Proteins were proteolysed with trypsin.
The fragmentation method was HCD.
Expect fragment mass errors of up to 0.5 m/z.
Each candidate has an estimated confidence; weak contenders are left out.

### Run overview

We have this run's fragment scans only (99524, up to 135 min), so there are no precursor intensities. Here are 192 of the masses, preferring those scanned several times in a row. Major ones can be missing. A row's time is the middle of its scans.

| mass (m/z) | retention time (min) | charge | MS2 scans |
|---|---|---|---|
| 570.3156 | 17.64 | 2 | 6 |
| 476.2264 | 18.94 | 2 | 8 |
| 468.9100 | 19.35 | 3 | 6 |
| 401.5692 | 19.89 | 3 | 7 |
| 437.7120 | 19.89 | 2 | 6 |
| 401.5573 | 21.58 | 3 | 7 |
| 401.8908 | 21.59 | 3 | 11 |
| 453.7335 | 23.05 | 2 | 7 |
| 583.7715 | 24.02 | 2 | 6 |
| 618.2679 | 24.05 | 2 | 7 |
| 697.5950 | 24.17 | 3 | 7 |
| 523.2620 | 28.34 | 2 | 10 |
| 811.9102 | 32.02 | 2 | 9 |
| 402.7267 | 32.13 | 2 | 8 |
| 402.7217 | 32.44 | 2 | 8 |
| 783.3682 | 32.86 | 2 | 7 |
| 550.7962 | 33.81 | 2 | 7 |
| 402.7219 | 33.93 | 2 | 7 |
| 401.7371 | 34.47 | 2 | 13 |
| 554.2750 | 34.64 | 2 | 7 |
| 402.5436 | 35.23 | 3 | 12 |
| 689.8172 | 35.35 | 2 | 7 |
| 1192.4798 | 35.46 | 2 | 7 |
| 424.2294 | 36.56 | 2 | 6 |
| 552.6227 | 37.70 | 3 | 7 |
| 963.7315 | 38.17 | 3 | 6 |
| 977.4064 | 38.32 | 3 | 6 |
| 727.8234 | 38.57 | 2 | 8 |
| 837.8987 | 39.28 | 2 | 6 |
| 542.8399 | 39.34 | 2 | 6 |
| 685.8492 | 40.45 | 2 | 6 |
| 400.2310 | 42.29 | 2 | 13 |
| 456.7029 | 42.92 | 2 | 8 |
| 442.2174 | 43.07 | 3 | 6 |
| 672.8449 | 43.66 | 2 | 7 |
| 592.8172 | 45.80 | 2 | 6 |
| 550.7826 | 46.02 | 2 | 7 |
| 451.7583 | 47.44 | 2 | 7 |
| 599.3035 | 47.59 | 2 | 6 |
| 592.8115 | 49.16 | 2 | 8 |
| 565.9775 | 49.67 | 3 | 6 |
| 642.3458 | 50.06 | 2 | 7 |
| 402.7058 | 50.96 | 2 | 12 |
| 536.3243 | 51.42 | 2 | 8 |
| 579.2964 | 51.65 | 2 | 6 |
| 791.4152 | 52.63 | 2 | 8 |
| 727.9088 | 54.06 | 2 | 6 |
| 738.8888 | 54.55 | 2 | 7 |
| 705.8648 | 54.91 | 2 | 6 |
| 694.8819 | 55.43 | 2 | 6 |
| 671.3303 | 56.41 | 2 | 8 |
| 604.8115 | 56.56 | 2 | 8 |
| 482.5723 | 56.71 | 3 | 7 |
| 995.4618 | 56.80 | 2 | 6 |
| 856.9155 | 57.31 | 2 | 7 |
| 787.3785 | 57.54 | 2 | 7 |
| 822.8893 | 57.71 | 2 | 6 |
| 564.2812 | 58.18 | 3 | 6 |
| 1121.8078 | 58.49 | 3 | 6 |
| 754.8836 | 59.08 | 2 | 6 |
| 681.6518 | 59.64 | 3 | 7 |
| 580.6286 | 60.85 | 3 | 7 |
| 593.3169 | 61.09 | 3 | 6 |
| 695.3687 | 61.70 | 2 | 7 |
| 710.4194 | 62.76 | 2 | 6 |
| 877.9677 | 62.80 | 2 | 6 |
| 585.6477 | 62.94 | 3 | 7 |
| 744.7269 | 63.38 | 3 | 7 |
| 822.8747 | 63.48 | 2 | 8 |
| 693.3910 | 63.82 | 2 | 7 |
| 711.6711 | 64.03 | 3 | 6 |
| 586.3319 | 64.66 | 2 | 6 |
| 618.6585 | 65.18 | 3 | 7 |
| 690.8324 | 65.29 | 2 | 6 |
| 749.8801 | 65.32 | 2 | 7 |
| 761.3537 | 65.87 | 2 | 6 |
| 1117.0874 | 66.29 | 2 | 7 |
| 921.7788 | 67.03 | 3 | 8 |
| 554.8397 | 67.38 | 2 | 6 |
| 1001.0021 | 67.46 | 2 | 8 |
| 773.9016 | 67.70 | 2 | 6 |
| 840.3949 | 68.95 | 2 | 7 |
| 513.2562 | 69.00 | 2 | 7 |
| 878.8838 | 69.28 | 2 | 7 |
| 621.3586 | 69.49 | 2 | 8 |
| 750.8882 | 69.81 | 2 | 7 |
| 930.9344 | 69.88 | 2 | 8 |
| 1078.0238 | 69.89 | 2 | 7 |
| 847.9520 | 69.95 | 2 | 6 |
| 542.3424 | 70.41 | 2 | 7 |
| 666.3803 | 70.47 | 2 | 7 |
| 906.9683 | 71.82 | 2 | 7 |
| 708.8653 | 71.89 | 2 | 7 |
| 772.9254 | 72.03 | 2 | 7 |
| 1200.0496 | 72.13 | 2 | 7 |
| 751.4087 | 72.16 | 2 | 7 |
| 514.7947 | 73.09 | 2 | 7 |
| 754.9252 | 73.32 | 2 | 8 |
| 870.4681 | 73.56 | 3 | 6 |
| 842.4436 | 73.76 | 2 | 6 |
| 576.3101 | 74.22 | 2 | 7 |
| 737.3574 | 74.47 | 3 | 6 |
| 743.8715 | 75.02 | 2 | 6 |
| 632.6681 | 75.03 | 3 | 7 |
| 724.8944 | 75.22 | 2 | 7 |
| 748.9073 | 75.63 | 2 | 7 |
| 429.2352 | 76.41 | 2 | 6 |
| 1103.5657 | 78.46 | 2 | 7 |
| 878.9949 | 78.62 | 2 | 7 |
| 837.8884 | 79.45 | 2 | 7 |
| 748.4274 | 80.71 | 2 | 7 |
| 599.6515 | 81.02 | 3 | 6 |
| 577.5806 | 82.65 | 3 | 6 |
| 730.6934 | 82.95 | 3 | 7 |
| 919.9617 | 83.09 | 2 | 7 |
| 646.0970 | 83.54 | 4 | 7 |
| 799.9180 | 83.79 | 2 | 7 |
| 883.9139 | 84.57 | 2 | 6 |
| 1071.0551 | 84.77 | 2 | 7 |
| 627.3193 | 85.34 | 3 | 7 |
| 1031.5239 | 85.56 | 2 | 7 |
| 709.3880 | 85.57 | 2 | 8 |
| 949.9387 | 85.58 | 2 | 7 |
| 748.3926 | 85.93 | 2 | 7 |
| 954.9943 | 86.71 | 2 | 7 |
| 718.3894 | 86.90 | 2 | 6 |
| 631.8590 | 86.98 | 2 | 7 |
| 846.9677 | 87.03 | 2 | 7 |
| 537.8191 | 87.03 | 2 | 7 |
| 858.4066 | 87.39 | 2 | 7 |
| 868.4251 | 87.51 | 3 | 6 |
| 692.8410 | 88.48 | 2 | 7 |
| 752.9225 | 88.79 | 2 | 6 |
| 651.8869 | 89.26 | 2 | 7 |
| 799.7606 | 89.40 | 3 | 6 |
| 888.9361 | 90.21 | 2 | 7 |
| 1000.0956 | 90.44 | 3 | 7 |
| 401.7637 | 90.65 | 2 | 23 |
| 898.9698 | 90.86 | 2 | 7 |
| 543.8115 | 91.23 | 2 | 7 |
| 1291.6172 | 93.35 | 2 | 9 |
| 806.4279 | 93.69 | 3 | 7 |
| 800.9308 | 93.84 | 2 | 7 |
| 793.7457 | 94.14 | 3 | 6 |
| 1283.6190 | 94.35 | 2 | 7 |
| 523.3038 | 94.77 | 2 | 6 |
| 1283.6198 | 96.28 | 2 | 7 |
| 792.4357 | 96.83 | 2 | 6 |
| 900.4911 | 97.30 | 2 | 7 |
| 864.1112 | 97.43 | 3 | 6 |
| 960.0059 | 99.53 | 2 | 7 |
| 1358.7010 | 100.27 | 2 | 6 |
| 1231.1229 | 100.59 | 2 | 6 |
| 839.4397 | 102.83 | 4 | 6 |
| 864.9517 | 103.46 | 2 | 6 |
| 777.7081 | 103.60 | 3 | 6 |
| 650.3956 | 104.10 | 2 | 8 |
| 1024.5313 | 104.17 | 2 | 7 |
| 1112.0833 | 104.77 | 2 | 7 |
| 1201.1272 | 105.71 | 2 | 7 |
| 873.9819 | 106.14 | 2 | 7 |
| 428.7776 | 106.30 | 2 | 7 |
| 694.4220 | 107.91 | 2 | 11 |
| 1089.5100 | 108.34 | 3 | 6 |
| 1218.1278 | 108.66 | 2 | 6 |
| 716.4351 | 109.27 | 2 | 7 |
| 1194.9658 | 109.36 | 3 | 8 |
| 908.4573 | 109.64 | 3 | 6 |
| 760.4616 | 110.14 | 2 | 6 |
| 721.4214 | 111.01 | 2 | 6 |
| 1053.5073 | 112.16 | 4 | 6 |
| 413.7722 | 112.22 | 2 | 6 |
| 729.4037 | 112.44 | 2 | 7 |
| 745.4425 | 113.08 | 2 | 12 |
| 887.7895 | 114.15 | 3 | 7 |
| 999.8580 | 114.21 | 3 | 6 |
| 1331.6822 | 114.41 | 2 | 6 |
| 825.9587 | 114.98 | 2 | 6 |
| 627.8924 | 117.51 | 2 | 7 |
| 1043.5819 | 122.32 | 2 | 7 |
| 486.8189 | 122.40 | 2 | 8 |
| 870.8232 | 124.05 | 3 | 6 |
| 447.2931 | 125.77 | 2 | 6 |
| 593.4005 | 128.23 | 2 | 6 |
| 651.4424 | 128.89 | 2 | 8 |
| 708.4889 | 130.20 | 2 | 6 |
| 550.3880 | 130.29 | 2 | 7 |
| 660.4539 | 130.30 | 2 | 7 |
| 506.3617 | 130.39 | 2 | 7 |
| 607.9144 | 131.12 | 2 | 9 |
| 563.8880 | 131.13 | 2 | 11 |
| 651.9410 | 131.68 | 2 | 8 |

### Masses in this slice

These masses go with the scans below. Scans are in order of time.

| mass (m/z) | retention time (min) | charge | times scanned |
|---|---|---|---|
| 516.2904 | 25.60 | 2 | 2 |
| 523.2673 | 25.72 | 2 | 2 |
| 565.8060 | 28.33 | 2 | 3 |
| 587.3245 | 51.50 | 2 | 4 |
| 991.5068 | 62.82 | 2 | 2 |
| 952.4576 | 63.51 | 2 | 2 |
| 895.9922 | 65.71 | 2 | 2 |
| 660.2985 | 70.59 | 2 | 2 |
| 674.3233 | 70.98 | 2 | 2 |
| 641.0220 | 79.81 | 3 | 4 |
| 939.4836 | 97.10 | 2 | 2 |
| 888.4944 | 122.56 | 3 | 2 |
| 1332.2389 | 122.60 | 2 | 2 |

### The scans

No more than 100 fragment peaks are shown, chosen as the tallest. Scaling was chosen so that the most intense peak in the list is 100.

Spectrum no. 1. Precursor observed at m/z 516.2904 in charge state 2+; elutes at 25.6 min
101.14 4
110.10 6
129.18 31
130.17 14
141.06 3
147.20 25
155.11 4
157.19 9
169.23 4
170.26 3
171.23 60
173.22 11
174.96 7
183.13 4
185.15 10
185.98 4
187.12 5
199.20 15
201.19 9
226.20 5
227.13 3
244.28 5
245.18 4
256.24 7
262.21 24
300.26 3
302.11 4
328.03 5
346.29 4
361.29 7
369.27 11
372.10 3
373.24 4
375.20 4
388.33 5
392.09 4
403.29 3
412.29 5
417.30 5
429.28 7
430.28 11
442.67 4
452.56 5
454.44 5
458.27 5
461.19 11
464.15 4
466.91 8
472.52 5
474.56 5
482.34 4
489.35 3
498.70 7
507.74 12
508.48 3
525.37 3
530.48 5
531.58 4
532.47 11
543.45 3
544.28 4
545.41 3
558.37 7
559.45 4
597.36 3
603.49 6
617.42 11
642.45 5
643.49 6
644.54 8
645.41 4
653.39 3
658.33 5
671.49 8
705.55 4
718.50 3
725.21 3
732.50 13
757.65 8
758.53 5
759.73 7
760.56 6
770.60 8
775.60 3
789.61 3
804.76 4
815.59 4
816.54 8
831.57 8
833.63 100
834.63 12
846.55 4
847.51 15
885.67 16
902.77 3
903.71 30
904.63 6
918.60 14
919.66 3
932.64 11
Proposed peptide: KGSDGILVDK [0.99]
Explained peaks:
101.14 a_1
129.18 y_1-18
147.20 y_1
169.23 b_2-17
256.24 b_3-17
262.21 y_2
361.29 y_3
388.33 b_4
558.37 b_6
644.54 y_6
645.41 y_6 iso1
671.49 b_7
770.60 b_8
846.55 y_8
903.71 y_9
904.63 y_9 iso1

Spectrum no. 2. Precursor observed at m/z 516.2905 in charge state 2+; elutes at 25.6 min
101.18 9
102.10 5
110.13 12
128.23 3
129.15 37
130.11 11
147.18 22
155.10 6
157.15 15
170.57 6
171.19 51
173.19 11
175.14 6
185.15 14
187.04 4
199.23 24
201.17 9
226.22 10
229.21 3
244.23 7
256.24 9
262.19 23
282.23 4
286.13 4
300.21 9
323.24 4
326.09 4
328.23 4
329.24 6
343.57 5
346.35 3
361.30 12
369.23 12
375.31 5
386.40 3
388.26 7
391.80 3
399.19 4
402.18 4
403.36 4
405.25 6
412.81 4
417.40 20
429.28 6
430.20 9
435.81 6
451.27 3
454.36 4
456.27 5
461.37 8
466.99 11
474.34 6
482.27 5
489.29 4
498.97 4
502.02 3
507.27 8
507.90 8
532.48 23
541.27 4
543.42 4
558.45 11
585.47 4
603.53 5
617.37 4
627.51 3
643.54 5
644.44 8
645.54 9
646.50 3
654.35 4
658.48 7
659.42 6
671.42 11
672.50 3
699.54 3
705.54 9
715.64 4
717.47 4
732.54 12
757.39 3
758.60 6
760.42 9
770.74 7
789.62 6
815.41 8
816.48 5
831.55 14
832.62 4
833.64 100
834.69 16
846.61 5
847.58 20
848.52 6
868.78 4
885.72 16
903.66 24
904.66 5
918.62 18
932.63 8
The same precursor as scan 1 and at about the same time. Shared peaks include scan 1's b_6, b_7, y_1, y_2, y_3, y_6, y_8 and y_9.
Proposed peptide: KGSDGILVDK [0.99]
Explained peaks:
101.18 a_1
129.15 y_1-18
147.18 y_1
244.23 y_2-18
256.24 b_3-17
262.19 y_2
361.30 y_3
388.26 b_4
474.34 y_4
541.27 b_6-17
558.45 b_6
644.44 y_6
654.35 b_7-17
671.42 b_7
672.50 b_7 iso1
846.61 y_8
903.66 y_9
904.66 y_9 iso1

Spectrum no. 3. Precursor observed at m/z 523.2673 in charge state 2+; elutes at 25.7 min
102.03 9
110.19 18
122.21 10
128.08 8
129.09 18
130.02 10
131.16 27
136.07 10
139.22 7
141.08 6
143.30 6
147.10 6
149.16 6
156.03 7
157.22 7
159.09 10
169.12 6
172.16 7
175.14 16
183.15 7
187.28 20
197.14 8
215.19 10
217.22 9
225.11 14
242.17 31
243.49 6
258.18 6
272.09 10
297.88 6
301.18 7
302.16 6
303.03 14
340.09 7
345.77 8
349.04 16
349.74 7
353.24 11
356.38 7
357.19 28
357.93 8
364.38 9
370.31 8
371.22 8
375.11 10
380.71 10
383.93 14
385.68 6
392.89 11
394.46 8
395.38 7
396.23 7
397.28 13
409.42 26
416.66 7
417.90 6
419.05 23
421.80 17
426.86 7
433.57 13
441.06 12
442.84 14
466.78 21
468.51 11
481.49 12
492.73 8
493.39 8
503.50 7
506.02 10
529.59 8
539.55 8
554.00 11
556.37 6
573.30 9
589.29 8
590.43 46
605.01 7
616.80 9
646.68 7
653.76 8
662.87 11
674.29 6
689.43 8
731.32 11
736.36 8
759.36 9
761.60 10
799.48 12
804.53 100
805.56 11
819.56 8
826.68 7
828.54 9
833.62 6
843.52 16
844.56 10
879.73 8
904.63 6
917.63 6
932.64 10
Proposed peptide: LQDVSGAAER [0.99]
Explained peaks:
175.14 y_1
225.11 b_2-17
242.17 b_2
340.09 b_3-17
357.19 b_3
375.11 y_3
466.78 y_9^2+
573.30 y_6-17
590.43 y_6
689.43 y_7
804.53 y_8
805.56 y_8 iso1

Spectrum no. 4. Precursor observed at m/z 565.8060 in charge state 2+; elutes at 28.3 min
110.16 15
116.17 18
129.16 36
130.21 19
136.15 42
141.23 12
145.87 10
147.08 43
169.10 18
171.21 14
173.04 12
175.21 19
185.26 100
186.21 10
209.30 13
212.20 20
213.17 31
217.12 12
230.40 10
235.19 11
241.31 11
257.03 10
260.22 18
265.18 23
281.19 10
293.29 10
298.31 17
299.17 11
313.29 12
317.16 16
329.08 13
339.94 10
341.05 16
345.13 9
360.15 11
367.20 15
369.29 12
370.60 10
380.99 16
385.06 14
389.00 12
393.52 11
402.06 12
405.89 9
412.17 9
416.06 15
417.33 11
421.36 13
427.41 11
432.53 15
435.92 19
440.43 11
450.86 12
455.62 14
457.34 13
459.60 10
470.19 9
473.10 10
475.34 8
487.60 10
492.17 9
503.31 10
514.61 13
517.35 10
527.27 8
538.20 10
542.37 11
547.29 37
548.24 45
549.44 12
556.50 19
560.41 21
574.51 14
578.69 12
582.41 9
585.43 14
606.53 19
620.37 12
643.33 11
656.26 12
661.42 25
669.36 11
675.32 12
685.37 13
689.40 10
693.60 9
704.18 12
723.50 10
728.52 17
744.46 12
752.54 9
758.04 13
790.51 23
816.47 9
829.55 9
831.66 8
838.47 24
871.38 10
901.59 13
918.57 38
Proposed peptide: VIQETGADAVK [0.99]
Explained peaks:
129.16 y_1-18
147.08 y_1
185.26 a_2
213.17 b_2
313.29 a_3
317.16 y_3
470.19 b_4
503.31 y_5
560.41 y_6
661.42 y_7
790.51 y_8
918.57 y_9

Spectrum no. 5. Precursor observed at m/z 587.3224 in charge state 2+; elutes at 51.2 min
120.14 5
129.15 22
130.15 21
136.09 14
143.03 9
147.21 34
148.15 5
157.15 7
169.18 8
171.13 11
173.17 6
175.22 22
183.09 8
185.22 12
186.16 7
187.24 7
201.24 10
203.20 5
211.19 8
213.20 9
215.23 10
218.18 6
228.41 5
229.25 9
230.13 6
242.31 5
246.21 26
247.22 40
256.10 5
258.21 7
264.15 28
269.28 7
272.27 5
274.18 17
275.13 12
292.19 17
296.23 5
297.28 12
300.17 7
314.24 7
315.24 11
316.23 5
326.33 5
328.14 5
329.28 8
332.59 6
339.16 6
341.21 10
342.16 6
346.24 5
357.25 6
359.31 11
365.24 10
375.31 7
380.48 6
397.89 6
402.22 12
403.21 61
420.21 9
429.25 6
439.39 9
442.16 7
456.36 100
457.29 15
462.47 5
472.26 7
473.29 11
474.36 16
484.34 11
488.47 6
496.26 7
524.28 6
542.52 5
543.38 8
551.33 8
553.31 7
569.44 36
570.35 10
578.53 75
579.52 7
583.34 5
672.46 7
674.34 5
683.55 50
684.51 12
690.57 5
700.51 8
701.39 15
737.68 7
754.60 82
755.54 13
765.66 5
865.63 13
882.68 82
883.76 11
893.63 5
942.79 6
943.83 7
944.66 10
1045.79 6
Proposed peptide: QYQANIPLAR [0.99]
Explained peaks:
136.09 Imm-Y
157.15 y_1-18
175.22 y_1
246.21 y_2
264.15 a_2
274.18 b_2-18
292.19 b_2
341.21 y_3-18
359.31 y_3
402.22 b_3-18
403.21 b_3-17
420.21 b_3
439.39 y_4-17
456.36 y_4
457.29 y_4 iso1
473.29 b_4-18
474.36 b_4-17
569.44 y_5
570.35 y_5 iso1
578.53 precursor-18^2+
683.55 y_6
684.51 y_6 iso1
700.51 b_6-18
701.39 b_6-17
754.60 y_7
755.54 y_7 iso1
882.68 y_8
883.76 y_8 iso1
1045.79 y_9

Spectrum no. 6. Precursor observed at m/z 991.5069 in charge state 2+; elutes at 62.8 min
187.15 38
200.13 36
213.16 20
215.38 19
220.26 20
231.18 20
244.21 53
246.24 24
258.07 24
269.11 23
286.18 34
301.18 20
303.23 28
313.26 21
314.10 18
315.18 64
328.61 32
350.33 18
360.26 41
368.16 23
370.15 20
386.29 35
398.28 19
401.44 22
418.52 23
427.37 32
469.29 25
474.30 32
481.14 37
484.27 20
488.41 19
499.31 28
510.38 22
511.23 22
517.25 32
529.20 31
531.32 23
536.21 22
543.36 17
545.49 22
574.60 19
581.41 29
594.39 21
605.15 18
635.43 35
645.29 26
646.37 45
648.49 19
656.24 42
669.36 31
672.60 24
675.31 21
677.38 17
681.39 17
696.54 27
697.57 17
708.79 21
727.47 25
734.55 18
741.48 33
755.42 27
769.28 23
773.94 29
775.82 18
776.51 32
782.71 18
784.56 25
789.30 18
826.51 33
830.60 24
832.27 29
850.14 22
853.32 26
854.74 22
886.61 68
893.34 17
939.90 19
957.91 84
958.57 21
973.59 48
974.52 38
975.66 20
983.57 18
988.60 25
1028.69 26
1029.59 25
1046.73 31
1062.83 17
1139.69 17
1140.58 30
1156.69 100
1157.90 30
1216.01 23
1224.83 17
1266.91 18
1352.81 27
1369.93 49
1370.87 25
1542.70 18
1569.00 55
Proposed peptide: AQDVAQNVQAGAQQAAANVK [0.98]
Explained peaks:
200.13 b_2
246.24 y_2
315.18 b_3
360.26 y_3
386.29 a_4
727.47 b_7
826.51 b_8
957.91 y_10
1028.69 y_11
1139.69 y_12-17
1156.69 y_12
1352.81 y_14-17
1369.93 y_14
1370.87 y_14 iso1
1569.00 y_16

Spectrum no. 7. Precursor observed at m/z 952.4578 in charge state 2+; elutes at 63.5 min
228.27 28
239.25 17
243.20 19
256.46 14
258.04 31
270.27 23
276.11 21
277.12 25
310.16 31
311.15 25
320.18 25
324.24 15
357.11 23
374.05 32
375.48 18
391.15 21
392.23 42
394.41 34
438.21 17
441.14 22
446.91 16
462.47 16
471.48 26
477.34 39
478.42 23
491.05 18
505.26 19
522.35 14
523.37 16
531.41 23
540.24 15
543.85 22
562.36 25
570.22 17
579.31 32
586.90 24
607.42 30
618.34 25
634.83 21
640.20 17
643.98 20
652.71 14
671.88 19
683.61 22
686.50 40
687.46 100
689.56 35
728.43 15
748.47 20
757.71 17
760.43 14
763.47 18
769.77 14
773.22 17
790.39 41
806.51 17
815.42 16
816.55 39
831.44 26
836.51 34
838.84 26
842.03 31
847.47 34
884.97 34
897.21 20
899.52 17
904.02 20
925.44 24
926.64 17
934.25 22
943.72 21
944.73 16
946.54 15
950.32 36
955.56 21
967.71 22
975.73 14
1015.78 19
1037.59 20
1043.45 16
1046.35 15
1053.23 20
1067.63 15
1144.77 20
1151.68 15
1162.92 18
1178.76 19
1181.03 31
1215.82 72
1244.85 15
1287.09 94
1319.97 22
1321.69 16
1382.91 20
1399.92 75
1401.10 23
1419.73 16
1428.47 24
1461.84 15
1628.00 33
Proposed peptide: M[Oxidation]EDILAAEAQEPQSVTR [0.99]
Explained peaks:
277.12 b_2
375.48 y_3
392.23 b_3
462.47 y_4
477.34 a_4
505.26 b_4
618.34 b_5
643.98 y_12^2+
687.46 y_6
689.56 b_6
760.43 b_7
816.55 y_7
943.72 precursor-18^2+
1015.78 y_9
1144.77 y_10
1215.82 y_11
1287.09 y_12
1399.92 y_13
1401.10 y_13 iso1
1628.00 y_15

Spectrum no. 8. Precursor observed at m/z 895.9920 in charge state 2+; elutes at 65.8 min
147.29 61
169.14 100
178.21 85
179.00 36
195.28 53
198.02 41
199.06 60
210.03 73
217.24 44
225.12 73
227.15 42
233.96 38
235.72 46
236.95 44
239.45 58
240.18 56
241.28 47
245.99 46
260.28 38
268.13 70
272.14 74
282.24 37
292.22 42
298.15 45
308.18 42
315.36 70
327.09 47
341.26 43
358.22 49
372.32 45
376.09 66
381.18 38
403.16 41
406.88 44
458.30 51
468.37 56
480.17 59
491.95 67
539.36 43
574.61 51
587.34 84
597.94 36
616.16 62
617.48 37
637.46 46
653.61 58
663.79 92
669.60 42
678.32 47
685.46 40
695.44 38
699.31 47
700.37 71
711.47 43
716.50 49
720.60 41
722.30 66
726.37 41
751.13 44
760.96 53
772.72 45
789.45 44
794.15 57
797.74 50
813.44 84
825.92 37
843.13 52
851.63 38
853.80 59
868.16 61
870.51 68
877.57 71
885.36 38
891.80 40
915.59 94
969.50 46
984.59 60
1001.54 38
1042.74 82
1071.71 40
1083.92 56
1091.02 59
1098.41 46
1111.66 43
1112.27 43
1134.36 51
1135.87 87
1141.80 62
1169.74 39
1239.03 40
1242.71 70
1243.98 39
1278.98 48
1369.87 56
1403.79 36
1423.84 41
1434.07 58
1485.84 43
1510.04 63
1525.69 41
Proposed peptide: APLPAVVTTQQGLNEPR [0.90]
Explained peaks:
169.14 b_2
272.14 y_2
282.24 b_3
685.46 y_6
813.44 y_7
1042.74 y_9
1242.71 y_11
1510.04 y_14

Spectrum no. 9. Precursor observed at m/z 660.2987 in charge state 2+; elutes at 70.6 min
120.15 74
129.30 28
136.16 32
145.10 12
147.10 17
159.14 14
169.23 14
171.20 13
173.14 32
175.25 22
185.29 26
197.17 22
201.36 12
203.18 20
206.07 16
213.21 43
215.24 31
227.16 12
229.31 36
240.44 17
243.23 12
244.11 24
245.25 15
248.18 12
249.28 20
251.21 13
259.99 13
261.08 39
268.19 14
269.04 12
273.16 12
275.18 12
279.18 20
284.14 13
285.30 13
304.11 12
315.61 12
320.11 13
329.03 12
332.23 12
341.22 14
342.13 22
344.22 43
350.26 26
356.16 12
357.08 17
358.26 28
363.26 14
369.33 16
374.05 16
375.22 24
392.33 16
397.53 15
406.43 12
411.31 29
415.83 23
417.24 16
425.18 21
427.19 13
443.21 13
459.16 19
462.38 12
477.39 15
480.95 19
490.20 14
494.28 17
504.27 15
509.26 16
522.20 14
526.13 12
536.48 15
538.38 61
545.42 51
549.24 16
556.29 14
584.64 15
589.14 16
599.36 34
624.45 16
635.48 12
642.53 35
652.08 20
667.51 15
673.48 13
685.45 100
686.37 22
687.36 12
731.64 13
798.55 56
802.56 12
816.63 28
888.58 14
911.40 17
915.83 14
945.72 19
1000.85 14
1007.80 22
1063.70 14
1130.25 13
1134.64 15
Proposed peptide: GDSDFIFYNNK [0.99]
Explained peaks:
120.15 Imm-F
136.16 Imm-Y
145.10 a_2
147.10 y_1
173.14 b_2
243.23 y_2-18
261.08 y_2
358.26 y_3-17
375.22 b_4 or y_3
504.27 b_5-18
522.20 b_5
538.38 y_4
685.45 y_5
686.37 y_5 iso1
798.55 y_6
945.72 y_7

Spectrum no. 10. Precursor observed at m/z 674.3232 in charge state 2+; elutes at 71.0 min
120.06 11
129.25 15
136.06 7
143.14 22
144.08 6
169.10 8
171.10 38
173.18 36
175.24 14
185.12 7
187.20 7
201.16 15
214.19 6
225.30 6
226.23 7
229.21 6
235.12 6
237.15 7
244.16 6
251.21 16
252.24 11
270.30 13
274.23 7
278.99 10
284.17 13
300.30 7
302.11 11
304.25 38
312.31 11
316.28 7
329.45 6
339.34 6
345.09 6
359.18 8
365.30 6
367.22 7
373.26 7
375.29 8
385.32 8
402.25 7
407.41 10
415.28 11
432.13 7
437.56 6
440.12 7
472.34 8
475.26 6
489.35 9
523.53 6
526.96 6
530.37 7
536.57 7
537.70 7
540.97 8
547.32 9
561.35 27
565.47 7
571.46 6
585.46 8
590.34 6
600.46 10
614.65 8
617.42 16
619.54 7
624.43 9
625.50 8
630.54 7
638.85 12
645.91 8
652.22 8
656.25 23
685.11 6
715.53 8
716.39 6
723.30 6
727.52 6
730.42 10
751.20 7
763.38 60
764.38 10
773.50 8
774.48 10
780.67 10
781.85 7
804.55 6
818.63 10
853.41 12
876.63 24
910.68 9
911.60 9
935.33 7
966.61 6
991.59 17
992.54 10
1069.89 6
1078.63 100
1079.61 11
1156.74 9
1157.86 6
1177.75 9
Proposed peptide: GLVSDLSDAADER [0.99]
Explained peaks:
143.14 a_2
171.10 b_2
175.24 y_1
270.30 b_3
304.25 y_2
339.34 b_4-18
402.25 y_3-17
472.34 b_5
561.35 y_5
585.46 b_6
645.91 y_12^2+
763.38 y_7
764.38 y_7 iso1
876.63 y_8
991.59 y_9
992.54 y_9 iso1
1078.63 y_10
1079.61 y_10 iso1
1177.75 y_11

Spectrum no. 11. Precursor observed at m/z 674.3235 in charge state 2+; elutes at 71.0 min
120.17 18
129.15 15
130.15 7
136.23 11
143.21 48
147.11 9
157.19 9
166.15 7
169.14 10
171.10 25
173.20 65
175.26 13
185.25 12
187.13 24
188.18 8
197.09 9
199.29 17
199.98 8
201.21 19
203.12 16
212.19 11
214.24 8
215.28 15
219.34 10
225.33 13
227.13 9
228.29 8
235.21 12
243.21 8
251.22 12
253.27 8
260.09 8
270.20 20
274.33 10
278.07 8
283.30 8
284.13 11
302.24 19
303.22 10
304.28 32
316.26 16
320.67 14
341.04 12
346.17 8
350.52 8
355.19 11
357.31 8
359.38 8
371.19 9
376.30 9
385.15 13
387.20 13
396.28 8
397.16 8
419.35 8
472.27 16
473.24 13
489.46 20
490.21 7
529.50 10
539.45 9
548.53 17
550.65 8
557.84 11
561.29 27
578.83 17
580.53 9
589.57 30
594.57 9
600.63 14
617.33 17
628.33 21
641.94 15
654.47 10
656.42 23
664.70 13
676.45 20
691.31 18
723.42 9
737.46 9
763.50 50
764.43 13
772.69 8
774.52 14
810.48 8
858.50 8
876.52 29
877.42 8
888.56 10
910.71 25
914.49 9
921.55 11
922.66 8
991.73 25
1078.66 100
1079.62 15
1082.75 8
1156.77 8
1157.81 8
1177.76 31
The same precursor as scan 10 and at about the same time. The peaks in common include scan 10's y_1, y_2, y_5, y_7, y_8, y_9, y_10 and y_11.
Proposed peptide: GLVSDLSDAADER [0.99]
Explained peaks:
143.21 a_2
157.19 y_1-18
171.10 b_2
175.26 y_1
253.27 b_3-17
270.20 b_3
304.28 y_2
357.31 b_4
419.35 y_3
472.27 b_5
561.29 y_5
589.57 y_11^2+
654.47 b_7-18
676.45 y_6
763.50 y_7
764.43 y_7 iso1
858.50 b_9
876.52 y_8
877.42 y_8 iso1
991.73 y_9
1078.66 y_10
1079.62 y_10 iso1
1177.76 y_11

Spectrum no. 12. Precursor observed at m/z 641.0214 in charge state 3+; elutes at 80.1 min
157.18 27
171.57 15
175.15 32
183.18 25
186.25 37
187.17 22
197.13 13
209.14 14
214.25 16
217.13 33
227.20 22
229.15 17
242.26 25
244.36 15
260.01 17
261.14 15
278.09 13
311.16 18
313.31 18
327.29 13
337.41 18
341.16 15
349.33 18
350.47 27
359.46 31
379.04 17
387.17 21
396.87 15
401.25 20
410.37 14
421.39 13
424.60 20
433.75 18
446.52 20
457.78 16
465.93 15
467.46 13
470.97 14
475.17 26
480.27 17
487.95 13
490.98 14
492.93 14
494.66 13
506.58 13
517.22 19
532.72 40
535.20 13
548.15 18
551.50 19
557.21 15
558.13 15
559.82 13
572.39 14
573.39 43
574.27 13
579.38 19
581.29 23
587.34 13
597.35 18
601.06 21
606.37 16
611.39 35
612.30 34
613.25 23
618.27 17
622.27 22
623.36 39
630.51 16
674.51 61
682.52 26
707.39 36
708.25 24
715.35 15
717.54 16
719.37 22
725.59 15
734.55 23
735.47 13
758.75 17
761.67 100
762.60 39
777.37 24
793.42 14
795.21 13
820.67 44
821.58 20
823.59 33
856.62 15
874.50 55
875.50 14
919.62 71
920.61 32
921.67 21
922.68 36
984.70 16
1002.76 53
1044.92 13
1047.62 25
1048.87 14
Proposed peptide: LAQEHQLVQLSTGDILR [0.99]
Explained peaks:
175.15 y_1
313.31 b_3
401.25 y_3
551.50 y_10^2+
573.39 y_5
574.27 y_5 iso1
579.38 b_5
674.51 y_6
707.39 b_6
820.67 b_7
821.58 b_7 iso1
874.50 y_8
875.50 y_8 iso1
919.62 b_8
920.61 b_8 iso1
1002.76 y_9
1047.62 b_9

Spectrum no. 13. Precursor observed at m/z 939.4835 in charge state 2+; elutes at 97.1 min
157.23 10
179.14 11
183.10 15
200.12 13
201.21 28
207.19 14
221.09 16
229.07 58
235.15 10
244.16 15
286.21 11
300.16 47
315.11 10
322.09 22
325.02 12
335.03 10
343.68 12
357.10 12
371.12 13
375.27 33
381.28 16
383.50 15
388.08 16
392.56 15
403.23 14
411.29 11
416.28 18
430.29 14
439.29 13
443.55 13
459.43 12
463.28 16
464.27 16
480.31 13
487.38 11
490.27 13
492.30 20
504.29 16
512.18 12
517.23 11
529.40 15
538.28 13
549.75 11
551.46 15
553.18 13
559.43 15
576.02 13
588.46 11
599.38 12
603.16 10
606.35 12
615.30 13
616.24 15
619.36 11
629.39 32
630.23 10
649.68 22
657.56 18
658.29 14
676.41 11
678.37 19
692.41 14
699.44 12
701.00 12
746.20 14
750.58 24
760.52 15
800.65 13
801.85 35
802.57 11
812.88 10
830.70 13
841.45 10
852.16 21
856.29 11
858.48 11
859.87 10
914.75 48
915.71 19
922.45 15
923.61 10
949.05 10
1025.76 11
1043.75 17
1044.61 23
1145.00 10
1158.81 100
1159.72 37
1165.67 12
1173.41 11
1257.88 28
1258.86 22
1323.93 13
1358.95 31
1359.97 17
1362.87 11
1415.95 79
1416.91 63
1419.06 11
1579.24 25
Proposed peptide: VEAYGTVDELNSALGLAR [0.99]
Explained peaks:
157.23 y_1-18
201.21 a_2
229.07 b_2
300.16 b_3
416.28 y_4
463.28 b_4
529.40 y_5
629.39 y_12^2+
801.85 y_8
914.75 y_9
915.71 y_9 iso1
1025.76 y_10-18
1043.75 y_10
1158.81 y_11
1159.72 y_11 iso1
1257.88 y_12
1258.86 y_12 iso1
1358.95 y_13
1359.97 y_13 iso1
1415.95 y_14
1416.91 y_14 iso1

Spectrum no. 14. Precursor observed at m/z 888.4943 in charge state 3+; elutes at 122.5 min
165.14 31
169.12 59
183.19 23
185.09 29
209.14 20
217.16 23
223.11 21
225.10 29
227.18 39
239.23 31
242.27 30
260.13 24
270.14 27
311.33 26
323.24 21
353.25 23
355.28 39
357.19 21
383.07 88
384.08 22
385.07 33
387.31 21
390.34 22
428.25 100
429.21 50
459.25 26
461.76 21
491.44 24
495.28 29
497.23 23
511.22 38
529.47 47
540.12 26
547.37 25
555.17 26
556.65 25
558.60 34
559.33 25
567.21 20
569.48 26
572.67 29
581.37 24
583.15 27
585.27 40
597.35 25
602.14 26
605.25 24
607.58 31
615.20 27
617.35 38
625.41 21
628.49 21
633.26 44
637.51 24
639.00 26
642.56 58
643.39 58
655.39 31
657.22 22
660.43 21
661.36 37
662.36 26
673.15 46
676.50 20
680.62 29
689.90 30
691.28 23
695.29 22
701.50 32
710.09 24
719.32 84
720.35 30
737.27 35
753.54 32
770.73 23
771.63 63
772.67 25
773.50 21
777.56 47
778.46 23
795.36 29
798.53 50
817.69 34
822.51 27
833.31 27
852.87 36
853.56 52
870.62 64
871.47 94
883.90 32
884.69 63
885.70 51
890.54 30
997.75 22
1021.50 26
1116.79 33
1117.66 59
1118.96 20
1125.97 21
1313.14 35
Proposed peptide: IAAGDM[Oxidation]LGQDQPVILQLLEITPALK [0.90]
Explained peaks:
242.27 y_2-18
428.25 b_5
529.47 y_5
547.37 a_6
607.58 b_12^2+
642.56 y_6
657.22 b_13^2+
660.43 a_7
676.50 y_12^2+
771.63 y_7
772.67 y_7 iso1
884.69 y_8
890.54 b_17^2+
997.75 y_9
1118.96 y_20^2+ or b_21^2+

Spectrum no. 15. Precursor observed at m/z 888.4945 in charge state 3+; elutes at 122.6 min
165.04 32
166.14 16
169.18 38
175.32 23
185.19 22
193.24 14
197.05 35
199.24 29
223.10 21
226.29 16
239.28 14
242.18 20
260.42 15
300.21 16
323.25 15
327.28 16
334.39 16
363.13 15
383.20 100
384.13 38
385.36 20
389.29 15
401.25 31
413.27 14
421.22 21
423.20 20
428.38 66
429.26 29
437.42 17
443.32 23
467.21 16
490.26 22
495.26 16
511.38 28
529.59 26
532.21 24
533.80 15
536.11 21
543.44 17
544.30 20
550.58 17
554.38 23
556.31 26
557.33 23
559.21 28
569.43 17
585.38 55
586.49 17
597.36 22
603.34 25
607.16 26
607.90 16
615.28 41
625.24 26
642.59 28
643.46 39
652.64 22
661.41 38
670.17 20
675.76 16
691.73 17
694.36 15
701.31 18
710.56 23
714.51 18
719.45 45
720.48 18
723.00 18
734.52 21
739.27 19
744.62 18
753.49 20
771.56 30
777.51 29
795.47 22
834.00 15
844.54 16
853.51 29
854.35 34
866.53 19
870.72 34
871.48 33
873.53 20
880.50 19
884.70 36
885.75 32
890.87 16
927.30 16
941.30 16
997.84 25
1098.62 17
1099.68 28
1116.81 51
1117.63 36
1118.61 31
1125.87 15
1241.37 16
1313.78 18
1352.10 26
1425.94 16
The same precursor as scan 14 and at about the same time. Recurring here: scan 14's b_17^2+, y_5, y_6, y_7, y_8 and y_9.
Proposed peptide: IAAGDM[Oxidation]LGQDQPVILQLLEITPALK [0.99]
Explained peaks:
185.19 b_2
260.42 y_2
428.38 y_4 or b_5
529.59 y_5
642.59 y_6
771.56 y_7
834.00 b_16^2+
873.53 b_9
884.70 y_8
890.87 b_17^2+
997.84 y_9
1098.62 b_11-18
1125.87 y_10
1352.10 y_12

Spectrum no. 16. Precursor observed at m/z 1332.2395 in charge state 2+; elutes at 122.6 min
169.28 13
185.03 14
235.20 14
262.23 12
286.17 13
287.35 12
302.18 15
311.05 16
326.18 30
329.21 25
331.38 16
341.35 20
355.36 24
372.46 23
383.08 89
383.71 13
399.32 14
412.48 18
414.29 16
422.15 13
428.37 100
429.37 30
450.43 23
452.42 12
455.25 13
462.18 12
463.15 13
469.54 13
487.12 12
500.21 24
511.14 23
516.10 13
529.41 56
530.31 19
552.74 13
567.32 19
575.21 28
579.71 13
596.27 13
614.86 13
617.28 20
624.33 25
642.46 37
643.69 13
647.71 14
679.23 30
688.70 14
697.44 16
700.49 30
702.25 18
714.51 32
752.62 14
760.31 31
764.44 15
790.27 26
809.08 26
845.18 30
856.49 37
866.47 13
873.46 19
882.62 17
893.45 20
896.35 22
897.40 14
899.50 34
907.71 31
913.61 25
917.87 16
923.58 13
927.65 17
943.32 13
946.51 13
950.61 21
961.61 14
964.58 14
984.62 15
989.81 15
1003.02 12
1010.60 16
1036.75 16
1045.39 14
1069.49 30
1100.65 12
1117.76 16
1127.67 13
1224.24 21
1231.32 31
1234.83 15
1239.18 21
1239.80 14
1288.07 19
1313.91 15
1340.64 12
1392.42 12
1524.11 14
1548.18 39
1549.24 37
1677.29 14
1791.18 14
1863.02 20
Same neutral mass as scan 15, at another charge and at about the same time. The peaks in common include scan 15's b_2, b_9, y_5 and y_6.
Proposed peptide: IAAGDM[Oxidation]LGQDQPVILQLLEITPALK [0.90]
Explained peaks:
185.03 b_2
331.38 y_3
428.37 y_4 or b_5
529.41 y_5
530.31 y_5 iso1
575.21 b_6
642.46 y_6
856.49 b_9-17
873.46 b_9
896.35 y_16^2+
1045.39 y_19^2+
1231.32 y_23-18^2+
1548.18 y_14
1549.24 y_14 iso1
1791.18 y_16

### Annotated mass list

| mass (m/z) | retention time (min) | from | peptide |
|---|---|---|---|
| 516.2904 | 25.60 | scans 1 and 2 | KGSDGILVDK |
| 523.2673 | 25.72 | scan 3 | LQDVSGAAER |
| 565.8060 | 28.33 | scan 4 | VIQETGADAVK |
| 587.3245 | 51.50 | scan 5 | QYQANIPLAR |
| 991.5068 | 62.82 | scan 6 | AQDVAQNVQAGAQQAAANVK |
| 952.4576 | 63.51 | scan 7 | M[Oxidation]EDILAAEAQEPQSVTR |
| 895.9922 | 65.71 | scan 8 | APLPAVVTTQQGLNEPR |
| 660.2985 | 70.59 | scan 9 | GDSDFIFYNNK |
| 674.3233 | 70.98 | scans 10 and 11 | GLVSDLSDAADER |
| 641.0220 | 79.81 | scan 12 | LAQEHQLVQLSTGDILR |
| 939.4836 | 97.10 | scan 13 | VEAYGTVDELNSALGLAR |
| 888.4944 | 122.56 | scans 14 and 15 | IAAGDM[Oxidation]LGQDQPVILQLLEITPALK |
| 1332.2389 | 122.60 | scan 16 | IAAGDM[Oxidation]LGQDQPVILQLLEITPALK |